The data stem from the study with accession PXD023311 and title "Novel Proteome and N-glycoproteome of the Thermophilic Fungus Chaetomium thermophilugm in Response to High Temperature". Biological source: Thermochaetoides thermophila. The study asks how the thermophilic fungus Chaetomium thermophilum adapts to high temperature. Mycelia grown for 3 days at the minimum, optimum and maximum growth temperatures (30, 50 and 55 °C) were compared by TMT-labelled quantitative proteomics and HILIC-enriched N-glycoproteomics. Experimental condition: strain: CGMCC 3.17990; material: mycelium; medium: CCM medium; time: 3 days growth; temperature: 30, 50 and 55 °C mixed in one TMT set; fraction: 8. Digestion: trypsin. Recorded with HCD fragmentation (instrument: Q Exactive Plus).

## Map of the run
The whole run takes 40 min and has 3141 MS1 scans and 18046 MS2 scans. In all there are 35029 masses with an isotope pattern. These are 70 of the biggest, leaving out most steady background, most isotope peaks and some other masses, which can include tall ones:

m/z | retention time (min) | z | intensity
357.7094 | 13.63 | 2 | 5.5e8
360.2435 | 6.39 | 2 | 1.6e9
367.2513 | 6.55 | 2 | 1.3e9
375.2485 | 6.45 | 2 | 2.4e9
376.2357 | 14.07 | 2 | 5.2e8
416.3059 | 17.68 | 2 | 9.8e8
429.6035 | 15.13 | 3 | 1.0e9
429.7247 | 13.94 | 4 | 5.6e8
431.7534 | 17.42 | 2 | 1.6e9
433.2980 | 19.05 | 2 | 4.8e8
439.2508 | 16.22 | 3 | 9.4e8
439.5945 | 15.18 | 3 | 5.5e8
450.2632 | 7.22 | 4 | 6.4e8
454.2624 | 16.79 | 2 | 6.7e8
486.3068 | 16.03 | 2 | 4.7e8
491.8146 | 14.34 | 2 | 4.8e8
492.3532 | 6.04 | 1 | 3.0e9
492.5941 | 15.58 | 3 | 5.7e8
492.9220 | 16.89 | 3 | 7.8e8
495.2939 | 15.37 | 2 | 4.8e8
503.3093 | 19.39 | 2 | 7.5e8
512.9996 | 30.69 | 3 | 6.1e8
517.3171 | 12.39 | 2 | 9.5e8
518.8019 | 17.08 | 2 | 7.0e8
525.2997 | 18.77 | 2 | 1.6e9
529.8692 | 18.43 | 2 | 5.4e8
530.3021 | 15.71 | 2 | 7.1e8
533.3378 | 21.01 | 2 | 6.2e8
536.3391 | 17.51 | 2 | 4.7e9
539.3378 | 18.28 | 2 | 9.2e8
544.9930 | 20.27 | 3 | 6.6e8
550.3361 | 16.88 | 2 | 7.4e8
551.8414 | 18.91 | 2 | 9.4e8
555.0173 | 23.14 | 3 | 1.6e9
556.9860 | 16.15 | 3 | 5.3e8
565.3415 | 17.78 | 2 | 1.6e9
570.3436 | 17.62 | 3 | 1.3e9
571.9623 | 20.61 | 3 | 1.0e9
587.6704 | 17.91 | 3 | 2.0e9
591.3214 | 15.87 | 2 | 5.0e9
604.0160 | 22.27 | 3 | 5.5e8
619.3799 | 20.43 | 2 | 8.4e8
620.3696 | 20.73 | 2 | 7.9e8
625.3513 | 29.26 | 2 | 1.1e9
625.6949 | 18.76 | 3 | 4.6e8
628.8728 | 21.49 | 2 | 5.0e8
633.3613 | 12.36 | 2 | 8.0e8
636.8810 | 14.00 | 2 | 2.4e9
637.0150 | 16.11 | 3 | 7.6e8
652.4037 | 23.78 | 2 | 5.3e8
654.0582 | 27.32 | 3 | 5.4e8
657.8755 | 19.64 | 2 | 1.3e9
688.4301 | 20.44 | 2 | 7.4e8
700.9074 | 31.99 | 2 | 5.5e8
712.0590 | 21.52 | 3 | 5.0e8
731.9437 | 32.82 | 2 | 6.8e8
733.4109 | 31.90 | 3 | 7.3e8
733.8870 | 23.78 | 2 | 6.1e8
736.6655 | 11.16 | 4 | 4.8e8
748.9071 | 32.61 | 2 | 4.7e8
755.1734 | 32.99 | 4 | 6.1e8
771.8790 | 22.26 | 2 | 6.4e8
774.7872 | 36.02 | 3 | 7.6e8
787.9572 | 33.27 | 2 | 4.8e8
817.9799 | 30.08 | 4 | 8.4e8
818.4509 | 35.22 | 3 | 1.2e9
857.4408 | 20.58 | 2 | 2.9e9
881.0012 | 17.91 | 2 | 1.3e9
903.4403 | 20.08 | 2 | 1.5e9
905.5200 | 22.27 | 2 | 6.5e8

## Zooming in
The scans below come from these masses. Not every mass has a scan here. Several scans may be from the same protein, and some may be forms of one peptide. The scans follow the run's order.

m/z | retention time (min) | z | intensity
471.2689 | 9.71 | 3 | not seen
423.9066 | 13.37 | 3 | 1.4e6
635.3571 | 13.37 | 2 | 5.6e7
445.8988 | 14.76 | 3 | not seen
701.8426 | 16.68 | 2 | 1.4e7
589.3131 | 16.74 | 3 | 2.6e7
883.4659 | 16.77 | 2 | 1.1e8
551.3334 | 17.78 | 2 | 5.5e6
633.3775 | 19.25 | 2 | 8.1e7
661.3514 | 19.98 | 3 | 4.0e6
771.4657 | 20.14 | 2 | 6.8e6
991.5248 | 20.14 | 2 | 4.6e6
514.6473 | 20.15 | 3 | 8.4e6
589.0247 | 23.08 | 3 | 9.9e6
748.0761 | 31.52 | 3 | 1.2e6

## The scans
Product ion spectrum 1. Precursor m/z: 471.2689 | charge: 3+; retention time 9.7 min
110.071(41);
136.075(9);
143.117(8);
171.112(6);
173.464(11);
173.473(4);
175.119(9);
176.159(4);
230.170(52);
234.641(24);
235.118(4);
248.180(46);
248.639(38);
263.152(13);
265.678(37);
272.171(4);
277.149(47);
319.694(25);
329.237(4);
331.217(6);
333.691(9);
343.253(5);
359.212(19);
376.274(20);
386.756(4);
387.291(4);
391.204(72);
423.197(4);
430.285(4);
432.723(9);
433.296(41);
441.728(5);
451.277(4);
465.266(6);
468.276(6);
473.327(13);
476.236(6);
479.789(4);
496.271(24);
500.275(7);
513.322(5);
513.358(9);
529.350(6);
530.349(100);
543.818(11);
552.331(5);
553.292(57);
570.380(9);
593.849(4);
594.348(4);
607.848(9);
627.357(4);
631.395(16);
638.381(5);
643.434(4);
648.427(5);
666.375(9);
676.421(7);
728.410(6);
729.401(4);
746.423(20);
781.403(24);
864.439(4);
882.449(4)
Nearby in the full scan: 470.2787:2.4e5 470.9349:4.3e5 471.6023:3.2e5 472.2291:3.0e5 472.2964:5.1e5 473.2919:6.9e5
Labelled peaks: nothing assigned
Candidate sequences: unknown

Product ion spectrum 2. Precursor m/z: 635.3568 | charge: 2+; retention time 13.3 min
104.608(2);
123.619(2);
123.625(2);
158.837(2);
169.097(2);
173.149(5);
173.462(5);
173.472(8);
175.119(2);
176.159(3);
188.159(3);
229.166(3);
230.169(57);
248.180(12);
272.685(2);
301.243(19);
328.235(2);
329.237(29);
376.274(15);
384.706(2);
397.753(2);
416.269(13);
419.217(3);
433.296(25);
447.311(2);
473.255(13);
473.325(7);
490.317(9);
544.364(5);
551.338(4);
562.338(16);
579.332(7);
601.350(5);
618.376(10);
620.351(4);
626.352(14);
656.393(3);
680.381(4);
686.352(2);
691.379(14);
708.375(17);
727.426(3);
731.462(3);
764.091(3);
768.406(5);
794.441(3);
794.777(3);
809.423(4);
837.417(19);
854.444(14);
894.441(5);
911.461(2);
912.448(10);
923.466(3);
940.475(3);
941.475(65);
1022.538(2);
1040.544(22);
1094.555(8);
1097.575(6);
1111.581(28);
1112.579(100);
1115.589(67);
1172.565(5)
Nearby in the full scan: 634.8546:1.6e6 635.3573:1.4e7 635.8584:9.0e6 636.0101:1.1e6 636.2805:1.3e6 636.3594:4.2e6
Labelled peaks: y1 +K[+229.1629] 376.274, y2 +G 433.296, y3 +E 562.338, y4 +E 691.379, y5 +Y 854.444, y6 +S 941.475, b1 +[+229.1629]-V 329.237, b2 +S 416.269, b3 +Y 579.332, b4 +E 708.375, b5 +E 837.417, b6 +G 894.441, y6-H2O 923.466, a1 301.243, a3 551.338, a4 680.381, a5 809.423, precursor-H2O²⁺ 626.352, tag ion 230.169
Candidate sequences: {"[+229.1629]-VSYEEGK[+229.1629]": 0.99}

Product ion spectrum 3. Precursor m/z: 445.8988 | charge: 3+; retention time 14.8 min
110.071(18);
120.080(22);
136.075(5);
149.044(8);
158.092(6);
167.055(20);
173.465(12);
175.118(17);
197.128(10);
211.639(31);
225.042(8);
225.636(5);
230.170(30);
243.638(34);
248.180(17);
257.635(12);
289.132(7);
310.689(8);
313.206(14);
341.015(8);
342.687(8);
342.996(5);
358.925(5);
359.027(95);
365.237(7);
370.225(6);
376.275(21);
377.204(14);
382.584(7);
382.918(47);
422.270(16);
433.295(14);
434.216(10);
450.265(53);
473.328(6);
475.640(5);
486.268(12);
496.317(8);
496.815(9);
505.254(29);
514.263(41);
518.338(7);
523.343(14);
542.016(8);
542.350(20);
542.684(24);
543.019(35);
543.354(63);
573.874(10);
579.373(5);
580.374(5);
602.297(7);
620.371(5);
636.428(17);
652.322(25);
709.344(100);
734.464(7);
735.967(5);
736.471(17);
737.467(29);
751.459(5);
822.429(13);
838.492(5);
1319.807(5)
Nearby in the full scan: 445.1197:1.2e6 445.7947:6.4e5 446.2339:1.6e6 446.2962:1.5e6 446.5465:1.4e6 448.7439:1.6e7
Labelled peaks: y1 +R 175.118, y3 +QM 434.216, y4 +A 505.254, y5 +F 652.322, y6 +G 709.344, y7 +L 822.429, b1 +[+229.1629]-M[+15.9949] 377.204, b2 +H 514.263, b2²⁺ 257.635, b4²⁺ +LG 342.687, y1-NH3 158.092, y2-NH3 289.132, b2-CH4SO 450.265, b4-CH4SO 620.371, a2 486.268, imm H 110.071, imm F 120.080, tag ion 230.170
Candidate sequences: {"[+229.1629]-M[+15.9949]HLGFAQMR": 0.99}

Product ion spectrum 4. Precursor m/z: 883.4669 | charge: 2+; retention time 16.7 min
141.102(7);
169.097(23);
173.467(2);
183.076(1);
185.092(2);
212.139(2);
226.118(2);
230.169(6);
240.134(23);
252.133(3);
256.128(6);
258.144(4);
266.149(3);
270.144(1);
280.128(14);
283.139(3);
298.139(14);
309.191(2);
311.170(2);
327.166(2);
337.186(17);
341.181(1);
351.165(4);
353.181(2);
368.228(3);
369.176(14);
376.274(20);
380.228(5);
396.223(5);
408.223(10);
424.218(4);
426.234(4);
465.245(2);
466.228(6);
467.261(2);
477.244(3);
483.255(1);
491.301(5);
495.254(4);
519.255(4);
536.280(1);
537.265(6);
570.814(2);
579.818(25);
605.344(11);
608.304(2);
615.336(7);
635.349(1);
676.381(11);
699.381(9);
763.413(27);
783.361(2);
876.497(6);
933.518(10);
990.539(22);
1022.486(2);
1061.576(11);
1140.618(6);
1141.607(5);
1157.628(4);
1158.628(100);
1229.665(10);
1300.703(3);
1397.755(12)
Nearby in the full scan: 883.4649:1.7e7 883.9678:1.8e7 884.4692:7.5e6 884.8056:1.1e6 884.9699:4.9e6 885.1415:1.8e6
Labelled peaks: y1 +K[+229.1629] 376.274, y2 +D 491.301, y3 +N 605.344, y4 +A 676.381, y5 +S 763.413, y6 +L 876.497, y7 +G 933.518, y8 +G 990.539, y9 +A 1061.576, y10 +P 1158.628, y10²⁺ 579.818, y11 +A 1229.665, y11²⁺ 615.336, y12 +A 1300.703, y13 +P 1397.755, y13²⁺ 699.381, b3 +[+42.0106]-ASP 298.139, b4 +A 369.176, b5 +P 466.228, b6 +A 537.265, b7 +A 608.304, y10-H2O 1140.618, y10-NH3 1141.607, y10-H2O²⁺ 570.814, b2-H2O 183.076, b3-H2O 280.128, b4-H2O 351.165, b6-H2O 519.255, a3 270.144, a4 341.181, internal-PA-CO 141.102, internal-PA 169.097, internal-SP 185.092, internal-PAG 226.118, internal-APA 240.134, internal-SPA 256.128, internal-GLS 258.144, internal-PAP 266.149, internal-PAGG 283.139, internal-APAA 311.170, internal-PAPA 337.186, internal-SPAP 353.181, internal-PAGGL 396.223, internal-PAPAA 408.223, internal-PAAPAG 465.245, internal-PAGGLS 483.255, tag ion 230.169
Candidate sequences: {"[+42.0106]-ASPAPAAPAGGLSANDK[+229.1629]": 0.99}

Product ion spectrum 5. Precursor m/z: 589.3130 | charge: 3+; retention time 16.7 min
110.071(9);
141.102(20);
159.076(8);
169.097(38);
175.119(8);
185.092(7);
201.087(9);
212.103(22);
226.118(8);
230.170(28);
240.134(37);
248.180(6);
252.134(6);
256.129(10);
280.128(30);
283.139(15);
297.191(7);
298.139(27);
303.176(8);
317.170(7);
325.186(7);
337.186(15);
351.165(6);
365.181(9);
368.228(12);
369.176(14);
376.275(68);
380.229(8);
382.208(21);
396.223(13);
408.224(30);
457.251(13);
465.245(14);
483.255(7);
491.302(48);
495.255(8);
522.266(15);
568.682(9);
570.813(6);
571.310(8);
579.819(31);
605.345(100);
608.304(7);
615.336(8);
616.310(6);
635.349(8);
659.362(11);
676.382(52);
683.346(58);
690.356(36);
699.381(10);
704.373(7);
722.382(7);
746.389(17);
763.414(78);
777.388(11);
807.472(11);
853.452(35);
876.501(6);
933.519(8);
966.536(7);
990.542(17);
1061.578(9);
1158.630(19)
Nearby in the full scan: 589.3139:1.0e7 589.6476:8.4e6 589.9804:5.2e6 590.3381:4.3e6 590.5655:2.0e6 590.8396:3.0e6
Same neutral mass as scan 4, at another charge and at about the same time. Recurring here: that scan's y6, y7, y8, y9, y10, y10²⁺, y11²⁺ and y13²⁺.
Labelled peaks: y1 +K[+229.1629] 376.275, y2 +D 491.302, y3 +N 605.345, y3²⁺ 303.176, y4 +A 676.382, y5 +S 763.414, y5²⁺ 382.208, y6 +L 876.501, y7 +G 933.519, y8 +G 990.542, y9 +A 1061.578, y10 +P 1158.630, y10²⁺ 579.819, y11²⁺ +A 615.336, y13²⁺ +PA 699.381, b2 +[+42.0106]-AS 201.087, b3 +P 298.139, b4 +A 369.176, b7 +PAA 608.304, y5-NH3 746.389, y10-H2O²⁺ 570.813, y10-NH3²⁺ 571.310, b3-H2O 280.128, b4-H2O 351.165, internal-PA-CO 141.102, internal-SA 159.076, internal-PA 169.097, internal-SP 185.092, internal-PAG 226.118, internal-APA 240.134, internal-SPA 256.129, internal-PAGG 283.139, internal-PAPA 337.186, internal-PAGGL 396.223, internal-PAPAA 408.224, internal-PAAPAG 465.245, internal-PAGGLS 483.255, tag ion 230.170
Candidate sequences: {"[+42.0106]-ASPAPAAPAGGLSANDK[+229.1629]": 0.99}

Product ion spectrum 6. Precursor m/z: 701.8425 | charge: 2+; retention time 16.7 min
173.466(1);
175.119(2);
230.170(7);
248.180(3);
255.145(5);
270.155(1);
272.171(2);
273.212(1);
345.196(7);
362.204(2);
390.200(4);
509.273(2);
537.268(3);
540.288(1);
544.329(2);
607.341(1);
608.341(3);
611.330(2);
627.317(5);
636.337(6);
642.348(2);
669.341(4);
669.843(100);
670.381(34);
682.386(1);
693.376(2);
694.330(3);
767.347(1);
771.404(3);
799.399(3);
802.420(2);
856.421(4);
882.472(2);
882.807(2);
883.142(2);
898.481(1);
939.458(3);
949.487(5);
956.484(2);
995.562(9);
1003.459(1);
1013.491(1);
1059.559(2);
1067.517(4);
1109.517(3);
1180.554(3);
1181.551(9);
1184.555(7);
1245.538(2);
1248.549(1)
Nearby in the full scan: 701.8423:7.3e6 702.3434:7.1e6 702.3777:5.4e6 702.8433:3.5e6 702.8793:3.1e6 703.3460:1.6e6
Labelled peaks: y1 +R 175.119, y2 +P 272.171, y6 767.347, y8 +FV 1013.491, b1 +[+229.1629]-C[+57.0215] 390.200, b2 +F 537.268, b3 +V 636.337, b4 +Y 799.399, b5 +G 856.421, b6 +M[+15.9949] 1003.459, y2-NH3 255.145, y5-CH4SO 540.288, y7-CH4SO 802.420, y8-CH4SO 949.487, b6-CH4SO 939.458, b7-CH4SO 1067.517, a1 362.204, a2 509.273, a3 608.341, a4 771.404, precursor-CH4SO²⁺ 669.843, tag ion 230.170
Candidate sequences: {"[+229.1629]-C[+57.0215]FVYGM[+15.9949]QPR": 0.90}

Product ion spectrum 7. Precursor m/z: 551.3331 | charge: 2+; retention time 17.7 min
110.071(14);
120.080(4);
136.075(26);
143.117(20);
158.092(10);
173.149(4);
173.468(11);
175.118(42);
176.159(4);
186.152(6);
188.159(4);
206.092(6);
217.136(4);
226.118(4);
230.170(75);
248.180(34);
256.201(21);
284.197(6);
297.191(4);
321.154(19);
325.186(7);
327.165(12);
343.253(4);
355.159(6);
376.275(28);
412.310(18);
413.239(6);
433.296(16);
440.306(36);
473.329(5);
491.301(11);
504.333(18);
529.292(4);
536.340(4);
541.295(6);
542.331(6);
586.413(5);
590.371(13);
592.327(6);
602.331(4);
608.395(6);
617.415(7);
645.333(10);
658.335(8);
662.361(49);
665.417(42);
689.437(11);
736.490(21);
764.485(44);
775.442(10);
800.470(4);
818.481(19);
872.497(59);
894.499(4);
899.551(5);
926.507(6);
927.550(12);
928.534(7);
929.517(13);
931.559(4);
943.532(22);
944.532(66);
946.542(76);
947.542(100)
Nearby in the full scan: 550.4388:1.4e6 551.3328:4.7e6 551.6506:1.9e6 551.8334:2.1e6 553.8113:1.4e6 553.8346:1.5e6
Labelled peaks: y1 +R 175.118, y6 662.361, y7 +L 775.442, b2 +[+229.1629]-PL 440.306, b4 +PA 608.395, b5 +G 665.417, b6 +V 764.485, b7 +Y 927.550, y1-NH3 158.092, y2-NH3 321.154, y6-NH3 645.333, a2 412.310, a6 736.490, a7 899.551, precursor-H2O²⁺ 542.331, internal-PAG 226.118, internal-PAGV 325.186, imm Y 136.075, tag ion 230.170
Candidate sequences: {"[+229.1629]-PLPAGVYR": 0.99}

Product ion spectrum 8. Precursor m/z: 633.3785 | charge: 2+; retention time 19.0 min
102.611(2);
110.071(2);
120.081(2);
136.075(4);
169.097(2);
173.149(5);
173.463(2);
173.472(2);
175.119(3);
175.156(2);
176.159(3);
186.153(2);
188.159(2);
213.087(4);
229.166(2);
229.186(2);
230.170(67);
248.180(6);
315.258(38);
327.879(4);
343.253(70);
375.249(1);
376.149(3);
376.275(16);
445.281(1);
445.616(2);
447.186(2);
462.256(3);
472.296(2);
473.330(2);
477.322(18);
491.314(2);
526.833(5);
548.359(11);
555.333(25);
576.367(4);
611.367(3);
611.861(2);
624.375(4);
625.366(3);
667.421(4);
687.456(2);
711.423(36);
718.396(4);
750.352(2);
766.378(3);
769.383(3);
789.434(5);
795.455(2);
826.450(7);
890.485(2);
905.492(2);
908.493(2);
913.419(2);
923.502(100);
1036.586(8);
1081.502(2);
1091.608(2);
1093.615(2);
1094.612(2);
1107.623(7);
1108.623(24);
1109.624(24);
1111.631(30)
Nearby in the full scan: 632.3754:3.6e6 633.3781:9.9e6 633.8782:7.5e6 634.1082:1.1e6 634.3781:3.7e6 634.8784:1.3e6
Labelled peaks: y1 +K[+229.1629] 376.275, y2 +T 477.322, y3 +A 548.359, y4 +Y 711.423, y5 +D 826.450, y6 +P 923.502, y6²⁺ 462.256, b1 +[+229.1629]-L 343.253, b3 +PD 555.333, b4 +Y 718.396, b5 +A 789.434, b6 +T 890.485, y6-H2O 905.492, a1 315.258, precursor-H2O²⁺ 624.375, internal-PD 213.087, internal-PDY 376.149, internal-PDYA 447.186, imm Y 136.075, tag ion 230.170
Candidate sequences: {"[+229.1629]-LPDYATK[+229.1629]": 0.99}

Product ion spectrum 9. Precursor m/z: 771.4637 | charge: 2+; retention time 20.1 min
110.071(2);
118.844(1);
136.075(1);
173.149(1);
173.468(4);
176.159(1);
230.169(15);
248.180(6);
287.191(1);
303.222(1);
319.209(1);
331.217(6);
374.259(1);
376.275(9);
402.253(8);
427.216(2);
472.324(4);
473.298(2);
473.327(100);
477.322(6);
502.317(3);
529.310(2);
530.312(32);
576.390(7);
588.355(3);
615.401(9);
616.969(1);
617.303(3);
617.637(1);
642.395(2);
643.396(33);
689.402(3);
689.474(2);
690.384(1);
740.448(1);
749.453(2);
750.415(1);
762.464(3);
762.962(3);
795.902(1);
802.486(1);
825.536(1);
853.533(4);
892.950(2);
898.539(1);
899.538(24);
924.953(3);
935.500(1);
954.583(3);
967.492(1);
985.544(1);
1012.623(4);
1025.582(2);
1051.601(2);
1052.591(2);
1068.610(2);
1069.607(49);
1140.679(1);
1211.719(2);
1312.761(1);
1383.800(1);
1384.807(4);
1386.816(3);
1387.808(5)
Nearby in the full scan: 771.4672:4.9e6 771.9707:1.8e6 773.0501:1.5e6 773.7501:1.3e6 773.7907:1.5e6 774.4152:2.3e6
Labelled peaks: y1 +K[+229.1629] 376.275, y2 +P 473.327, y3 +D 588.355, y4 +T 689.402, y5 +L 802.486, y6 +P 899.538, y7 +L 1012.623, y8 +Q 1140.679, y9 +A 1211.719, b1 +[+229.1629]-T 331.217, b2 +A 402.253, b3 +Q 530.312, b4 +L 643.396, b5 +P 740.448, b6 +L 853.533, b7 +T 954.583, b8 +D 1069.607, b8-H2O 1051.601, a1 303.222, a2 374.259, a3 502.317, a4 615.401, a6 825.536, precursor-H2O²⁺ 762.464, internal-PLTD 427.216, tag ion 230.169, precursor-H2O²⁺ M+1 762.962
Candidate sequences: {"[+229.1629]-TAQLPLTDPK[+229.1629]": 0.99}

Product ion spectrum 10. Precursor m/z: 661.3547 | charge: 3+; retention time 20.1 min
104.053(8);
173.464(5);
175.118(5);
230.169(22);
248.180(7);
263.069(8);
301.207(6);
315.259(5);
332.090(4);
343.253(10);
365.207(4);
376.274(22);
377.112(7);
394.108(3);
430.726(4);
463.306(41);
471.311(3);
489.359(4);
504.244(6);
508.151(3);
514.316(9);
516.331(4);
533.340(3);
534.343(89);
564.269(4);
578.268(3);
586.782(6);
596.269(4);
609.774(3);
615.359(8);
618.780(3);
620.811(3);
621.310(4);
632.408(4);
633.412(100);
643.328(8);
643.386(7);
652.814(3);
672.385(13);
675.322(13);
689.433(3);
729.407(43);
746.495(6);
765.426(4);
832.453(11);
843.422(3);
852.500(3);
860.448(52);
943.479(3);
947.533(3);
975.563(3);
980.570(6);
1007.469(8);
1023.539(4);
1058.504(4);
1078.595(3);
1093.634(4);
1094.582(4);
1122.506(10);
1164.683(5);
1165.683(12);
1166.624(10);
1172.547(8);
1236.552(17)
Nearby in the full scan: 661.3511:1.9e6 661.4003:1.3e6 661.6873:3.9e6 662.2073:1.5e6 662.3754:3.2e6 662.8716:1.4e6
Labelled peaks: y1 +K[+229.1629] 376.274, y2 +S 463.306, y3 +A 534.343, y4 +V 633.412, y5 +I 746.495, y7 +DN 975.563, b1 +[+229.1629]-I 343.253, b3 +GN 514.316, b4 +T 615.359, b5 +G 672.385, b6 +G 729.407, b7 +M 860.448, b9 +M[+15.9949]D 1122.506, b10 +N 1236.552, y3-H2O 516.331, b7-NH3 843.422, b8-CH4SO 943.479, b9-CH4SO 1058.504, b10-CH4SO 1172.547, a1 315.259, a7 832.453, internal-M[+15.9949]D 263.069, internal-M[+15.9949]DN 377.112, internal-MM[+15.9949]D 394.108, internal-MM[+15.9949]DN 508.151, imm M 104.053, tag ion 230.169
Candidate sequences: {"[+229.1629]-IGNTGGMM[+15.9949]DNIVASK[+229.1629]": 0.99}

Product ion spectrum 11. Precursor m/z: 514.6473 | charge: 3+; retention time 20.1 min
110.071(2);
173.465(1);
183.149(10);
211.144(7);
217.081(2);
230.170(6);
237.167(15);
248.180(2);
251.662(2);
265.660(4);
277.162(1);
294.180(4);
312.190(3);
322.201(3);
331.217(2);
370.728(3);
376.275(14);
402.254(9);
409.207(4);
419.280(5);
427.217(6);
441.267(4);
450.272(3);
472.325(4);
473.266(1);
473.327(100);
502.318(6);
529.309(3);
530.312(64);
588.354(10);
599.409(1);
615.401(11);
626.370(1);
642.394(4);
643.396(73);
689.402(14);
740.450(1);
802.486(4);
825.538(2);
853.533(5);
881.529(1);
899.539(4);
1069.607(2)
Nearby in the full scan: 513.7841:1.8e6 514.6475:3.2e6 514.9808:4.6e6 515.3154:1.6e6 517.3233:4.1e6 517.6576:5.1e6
Same neutral mass as scan 9, in a different charge state and at about the same time. The peaks in common include that scan's b6, b8, y1, y2, y3, y4, y5 and y6.
Labelled peaks: y1 +K[+229.1629] 376.275, y2 +P 473.327, y2²⁺ 237.167, y3 +D 588.354, y4 +T 689.402, y5 +L 802.486, y6 +P 899.539, y6²⁺ 450.272, b1 +[+229.1629]-T 331.217, b2 +A 402.254, b3 +Q 530.312, b4 +L 643.396, b5 +P 740.450, b6 +L 853.533, b8 +TD 1069.607, y6-H2O 881.529, y6-H2O²⁺ 441.267, b4-NH3 626.370, a3 502.318, a4 615.401, a6 825.538, internal-LP-CO 183.149, internal-LP 211.144, internal-TD 217.081, internal-PLT-H2O 294.180, internal-PLT 312.190, internal-PLTD 427.217, tag ion 230.170
Candidate sequences: {"[+229.1629]-TAQLPLTDPK[+229.1629]": 0.99}

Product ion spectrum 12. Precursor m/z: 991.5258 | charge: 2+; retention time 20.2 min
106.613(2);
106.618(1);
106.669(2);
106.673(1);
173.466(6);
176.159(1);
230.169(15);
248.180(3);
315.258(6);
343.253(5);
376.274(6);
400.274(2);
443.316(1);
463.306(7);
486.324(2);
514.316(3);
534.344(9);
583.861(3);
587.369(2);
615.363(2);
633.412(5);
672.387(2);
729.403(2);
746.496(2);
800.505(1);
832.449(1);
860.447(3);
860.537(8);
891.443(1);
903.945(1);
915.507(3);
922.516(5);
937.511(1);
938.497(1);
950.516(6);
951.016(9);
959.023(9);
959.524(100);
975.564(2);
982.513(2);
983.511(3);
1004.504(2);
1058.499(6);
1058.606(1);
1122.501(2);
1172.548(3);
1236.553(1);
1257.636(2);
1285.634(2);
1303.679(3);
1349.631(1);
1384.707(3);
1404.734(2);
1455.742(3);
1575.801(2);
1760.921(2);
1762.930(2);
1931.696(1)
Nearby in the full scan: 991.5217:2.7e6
Same neutral mass as scan 10, in a different charge state and at about the same time. Recurring here: that scan's b9, b10, y1, y2, y3, y4, y5 and y7.
Labelled peaks: y1 +K[+229.1629] 376.274, y2 +S 463.306, y3 +A 534.344, y4 +V 633.412, y5 +I 746.496, y6 +N 860.537, y7 +D 975.564, b1 +[+229.1629]-I 343.253, b2 +G 400.274, b3 +N 514.316, b4 +T 615.363, b5 +G 672.387, b6 +G 729.403, b7 +M 860.447, b9 +M[+15.9949]D 1122.501, b10 +N 1236.553, b11 +I 1349.631, y8-CH4SO 1058.606, y11-CH4SO 1303.679, y12-CH4SO 1404.734, y14-CH4SO 1575.801, b10-CH4SO 1172.548, b11-CH4SO 1285.634, b12-CH4SO 1384.707, b13-CH4SO 1455.742, a1 315.258, a3 486.324, a4 587.369, a7 832.449, precursor-CH4SO²⁺ 959.524, precursor-H2O²⁺ 982.513, tag ion 230.169
Candidate sequences: {"[+229.1629]-IGNTGGMM[+15.9949]DNIVASK[+229.1629]": 0.95}

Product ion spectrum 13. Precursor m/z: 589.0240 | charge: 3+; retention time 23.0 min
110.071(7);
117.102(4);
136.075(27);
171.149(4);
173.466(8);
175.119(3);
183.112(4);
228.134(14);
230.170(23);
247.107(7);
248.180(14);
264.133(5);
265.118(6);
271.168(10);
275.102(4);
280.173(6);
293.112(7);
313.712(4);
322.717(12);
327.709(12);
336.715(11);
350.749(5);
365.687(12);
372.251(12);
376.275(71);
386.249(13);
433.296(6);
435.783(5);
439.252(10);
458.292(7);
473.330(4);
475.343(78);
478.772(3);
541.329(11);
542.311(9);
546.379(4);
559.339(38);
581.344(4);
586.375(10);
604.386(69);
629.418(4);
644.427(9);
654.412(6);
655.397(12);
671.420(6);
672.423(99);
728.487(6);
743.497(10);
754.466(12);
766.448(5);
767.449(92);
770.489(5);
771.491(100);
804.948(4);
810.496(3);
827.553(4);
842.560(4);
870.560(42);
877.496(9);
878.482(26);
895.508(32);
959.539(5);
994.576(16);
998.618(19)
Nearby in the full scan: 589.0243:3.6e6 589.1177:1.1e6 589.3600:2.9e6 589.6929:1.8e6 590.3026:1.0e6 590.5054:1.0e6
Labelled peaks: nothing assigned
Candidate sequences: no peptide assigned

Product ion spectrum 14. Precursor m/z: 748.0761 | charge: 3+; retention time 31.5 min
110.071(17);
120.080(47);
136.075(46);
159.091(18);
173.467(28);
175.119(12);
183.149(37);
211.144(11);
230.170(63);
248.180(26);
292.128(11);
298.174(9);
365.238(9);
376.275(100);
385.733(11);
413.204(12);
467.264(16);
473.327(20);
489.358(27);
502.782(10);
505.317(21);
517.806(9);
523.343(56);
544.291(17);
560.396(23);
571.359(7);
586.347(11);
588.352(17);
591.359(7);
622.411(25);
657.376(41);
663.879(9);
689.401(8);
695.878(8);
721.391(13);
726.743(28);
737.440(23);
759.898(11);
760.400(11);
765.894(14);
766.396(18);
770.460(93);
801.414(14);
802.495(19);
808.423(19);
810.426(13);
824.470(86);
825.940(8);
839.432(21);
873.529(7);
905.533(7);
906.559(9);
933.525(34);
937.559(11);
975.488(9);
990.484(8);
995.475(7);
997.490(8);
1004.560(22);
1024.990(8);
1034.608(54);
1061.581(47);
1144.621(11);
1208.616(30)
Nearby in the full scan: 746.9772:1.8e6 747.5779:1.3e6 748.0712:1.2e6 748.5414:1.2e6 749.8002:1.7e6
Labelled peaks: y1 +K[+229.1629] 376.275, y2 +F 523.343, y3 +V 622.411, y4 +D 737.440, y5 +S 824.470, y6 +I 937.559, y7 +P 1034.608, y7²⁺ 517.806, b3 +[+229.1629]-GQE 544.291, b4 +L 657.376, b5 +L 770.460, b6 +Y 933.525, b7 +A 1004.560, b8 +G 1061.581, b9 +M[+15.9949] 1208.616, b9-CH4SO 1144.621, a6 905.533, precursor-CH4SO³⁺ 726.743, internal-PI-CO 183.149, internal-PI 211.144, internal-YAG 292.128, internal-PIS 298.174, internal-PISD 413.204, imm F 120.080, imm Y 136.075, tag ion 230.170
Candidate sequences: {"[+229.1629]-GQELLYAGM[+15.9949]PISDVFK[+229.1629]": 0.99}

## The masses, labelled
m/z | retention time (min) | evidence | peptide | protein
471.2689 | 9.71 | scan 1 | not assigned | -
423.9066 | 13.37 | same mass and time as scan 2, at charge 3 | [+229.1629]-VSYEEGK[+229.1629] | Ras-like protein (G0S3W0)
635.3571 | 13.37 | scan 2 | [+229.1629]-VSYEEGK[+229.1629] | Ras-like protein (G0S3W0)
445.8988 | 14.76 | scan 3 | [+229.1629]-M[+15.9949]HLGFAQMR | Uncharacterized protein (G0SEN4)
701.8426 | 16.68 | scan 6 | [+229.1629]-C[+57.0215]FVYGM[+15.9949]QPR | ATP citrate synthase (G0S246)
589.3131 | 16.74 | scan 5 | [+42.0106]-ASPAPAAPAGGLSANDK[+229.1629] | ATP citrate synthase (G0S246)
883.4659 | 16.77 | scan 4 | [+42.0106]-ASPAPAAPAGGLSANDK[+229.1629] | ATP citrate synthase (G0S246)
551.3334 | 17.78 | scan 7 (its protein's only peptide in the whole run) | [+229.1629]-PLPAGVYR | Cobalamin-independent methionine synthase MetE C-terminal/archaeal domain-containing protein (G0S313) (rests on one peptide)
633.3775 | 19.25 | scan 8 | [+229.1629]-LPDYATK[+229.1629] | ATP citrate synthase (G0S246)
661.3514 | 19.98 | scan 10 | [+229.1629]-IGNTGGMM[+15.9949]DNIVASK[+229.1629] | ATP citrate synthase (G0S246)
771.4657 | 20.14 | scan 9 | [+229.1629]-TAQLPLTDPK[+229.1629] | Uncharacterized protein (G0SEN4)
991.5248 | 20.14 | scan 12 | [+229.1629]-IGNTGGMM[+15.9949]DNIVASK[+229.1629] | ATP citrate synthase (G0S246)
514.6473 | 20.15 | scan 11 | [+229.1629]-TAQLPLTDPK[+229.1629] | Uncharacterized protein (G0SEN4)
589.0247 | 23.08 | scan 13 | not assigned | -
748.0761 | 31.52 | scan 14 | [+229.1629]-GQELLYAGM[+15.9949]PISDVFK[+229.1629] | ATP citrate synthase (G0S246)

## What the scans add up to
- Scans 3, 9 and 11: 2 peptides of Uncharacterized protein (CTHT_0064370, G0SEN4, Chaetomium thermophilum). These scans cover residues 21-30 and 212-220 of its 276 residues.
- Scans 4, 5, 6, 8, 10, 12 and 14: 5 peptides of ATP citrate synthase (CTHT_0015950, G0S246, Chaetomium thermophilum). These scans cover residues 2-18, 44-52, 181-195, 394-409 and 427-433 of its 659 residues.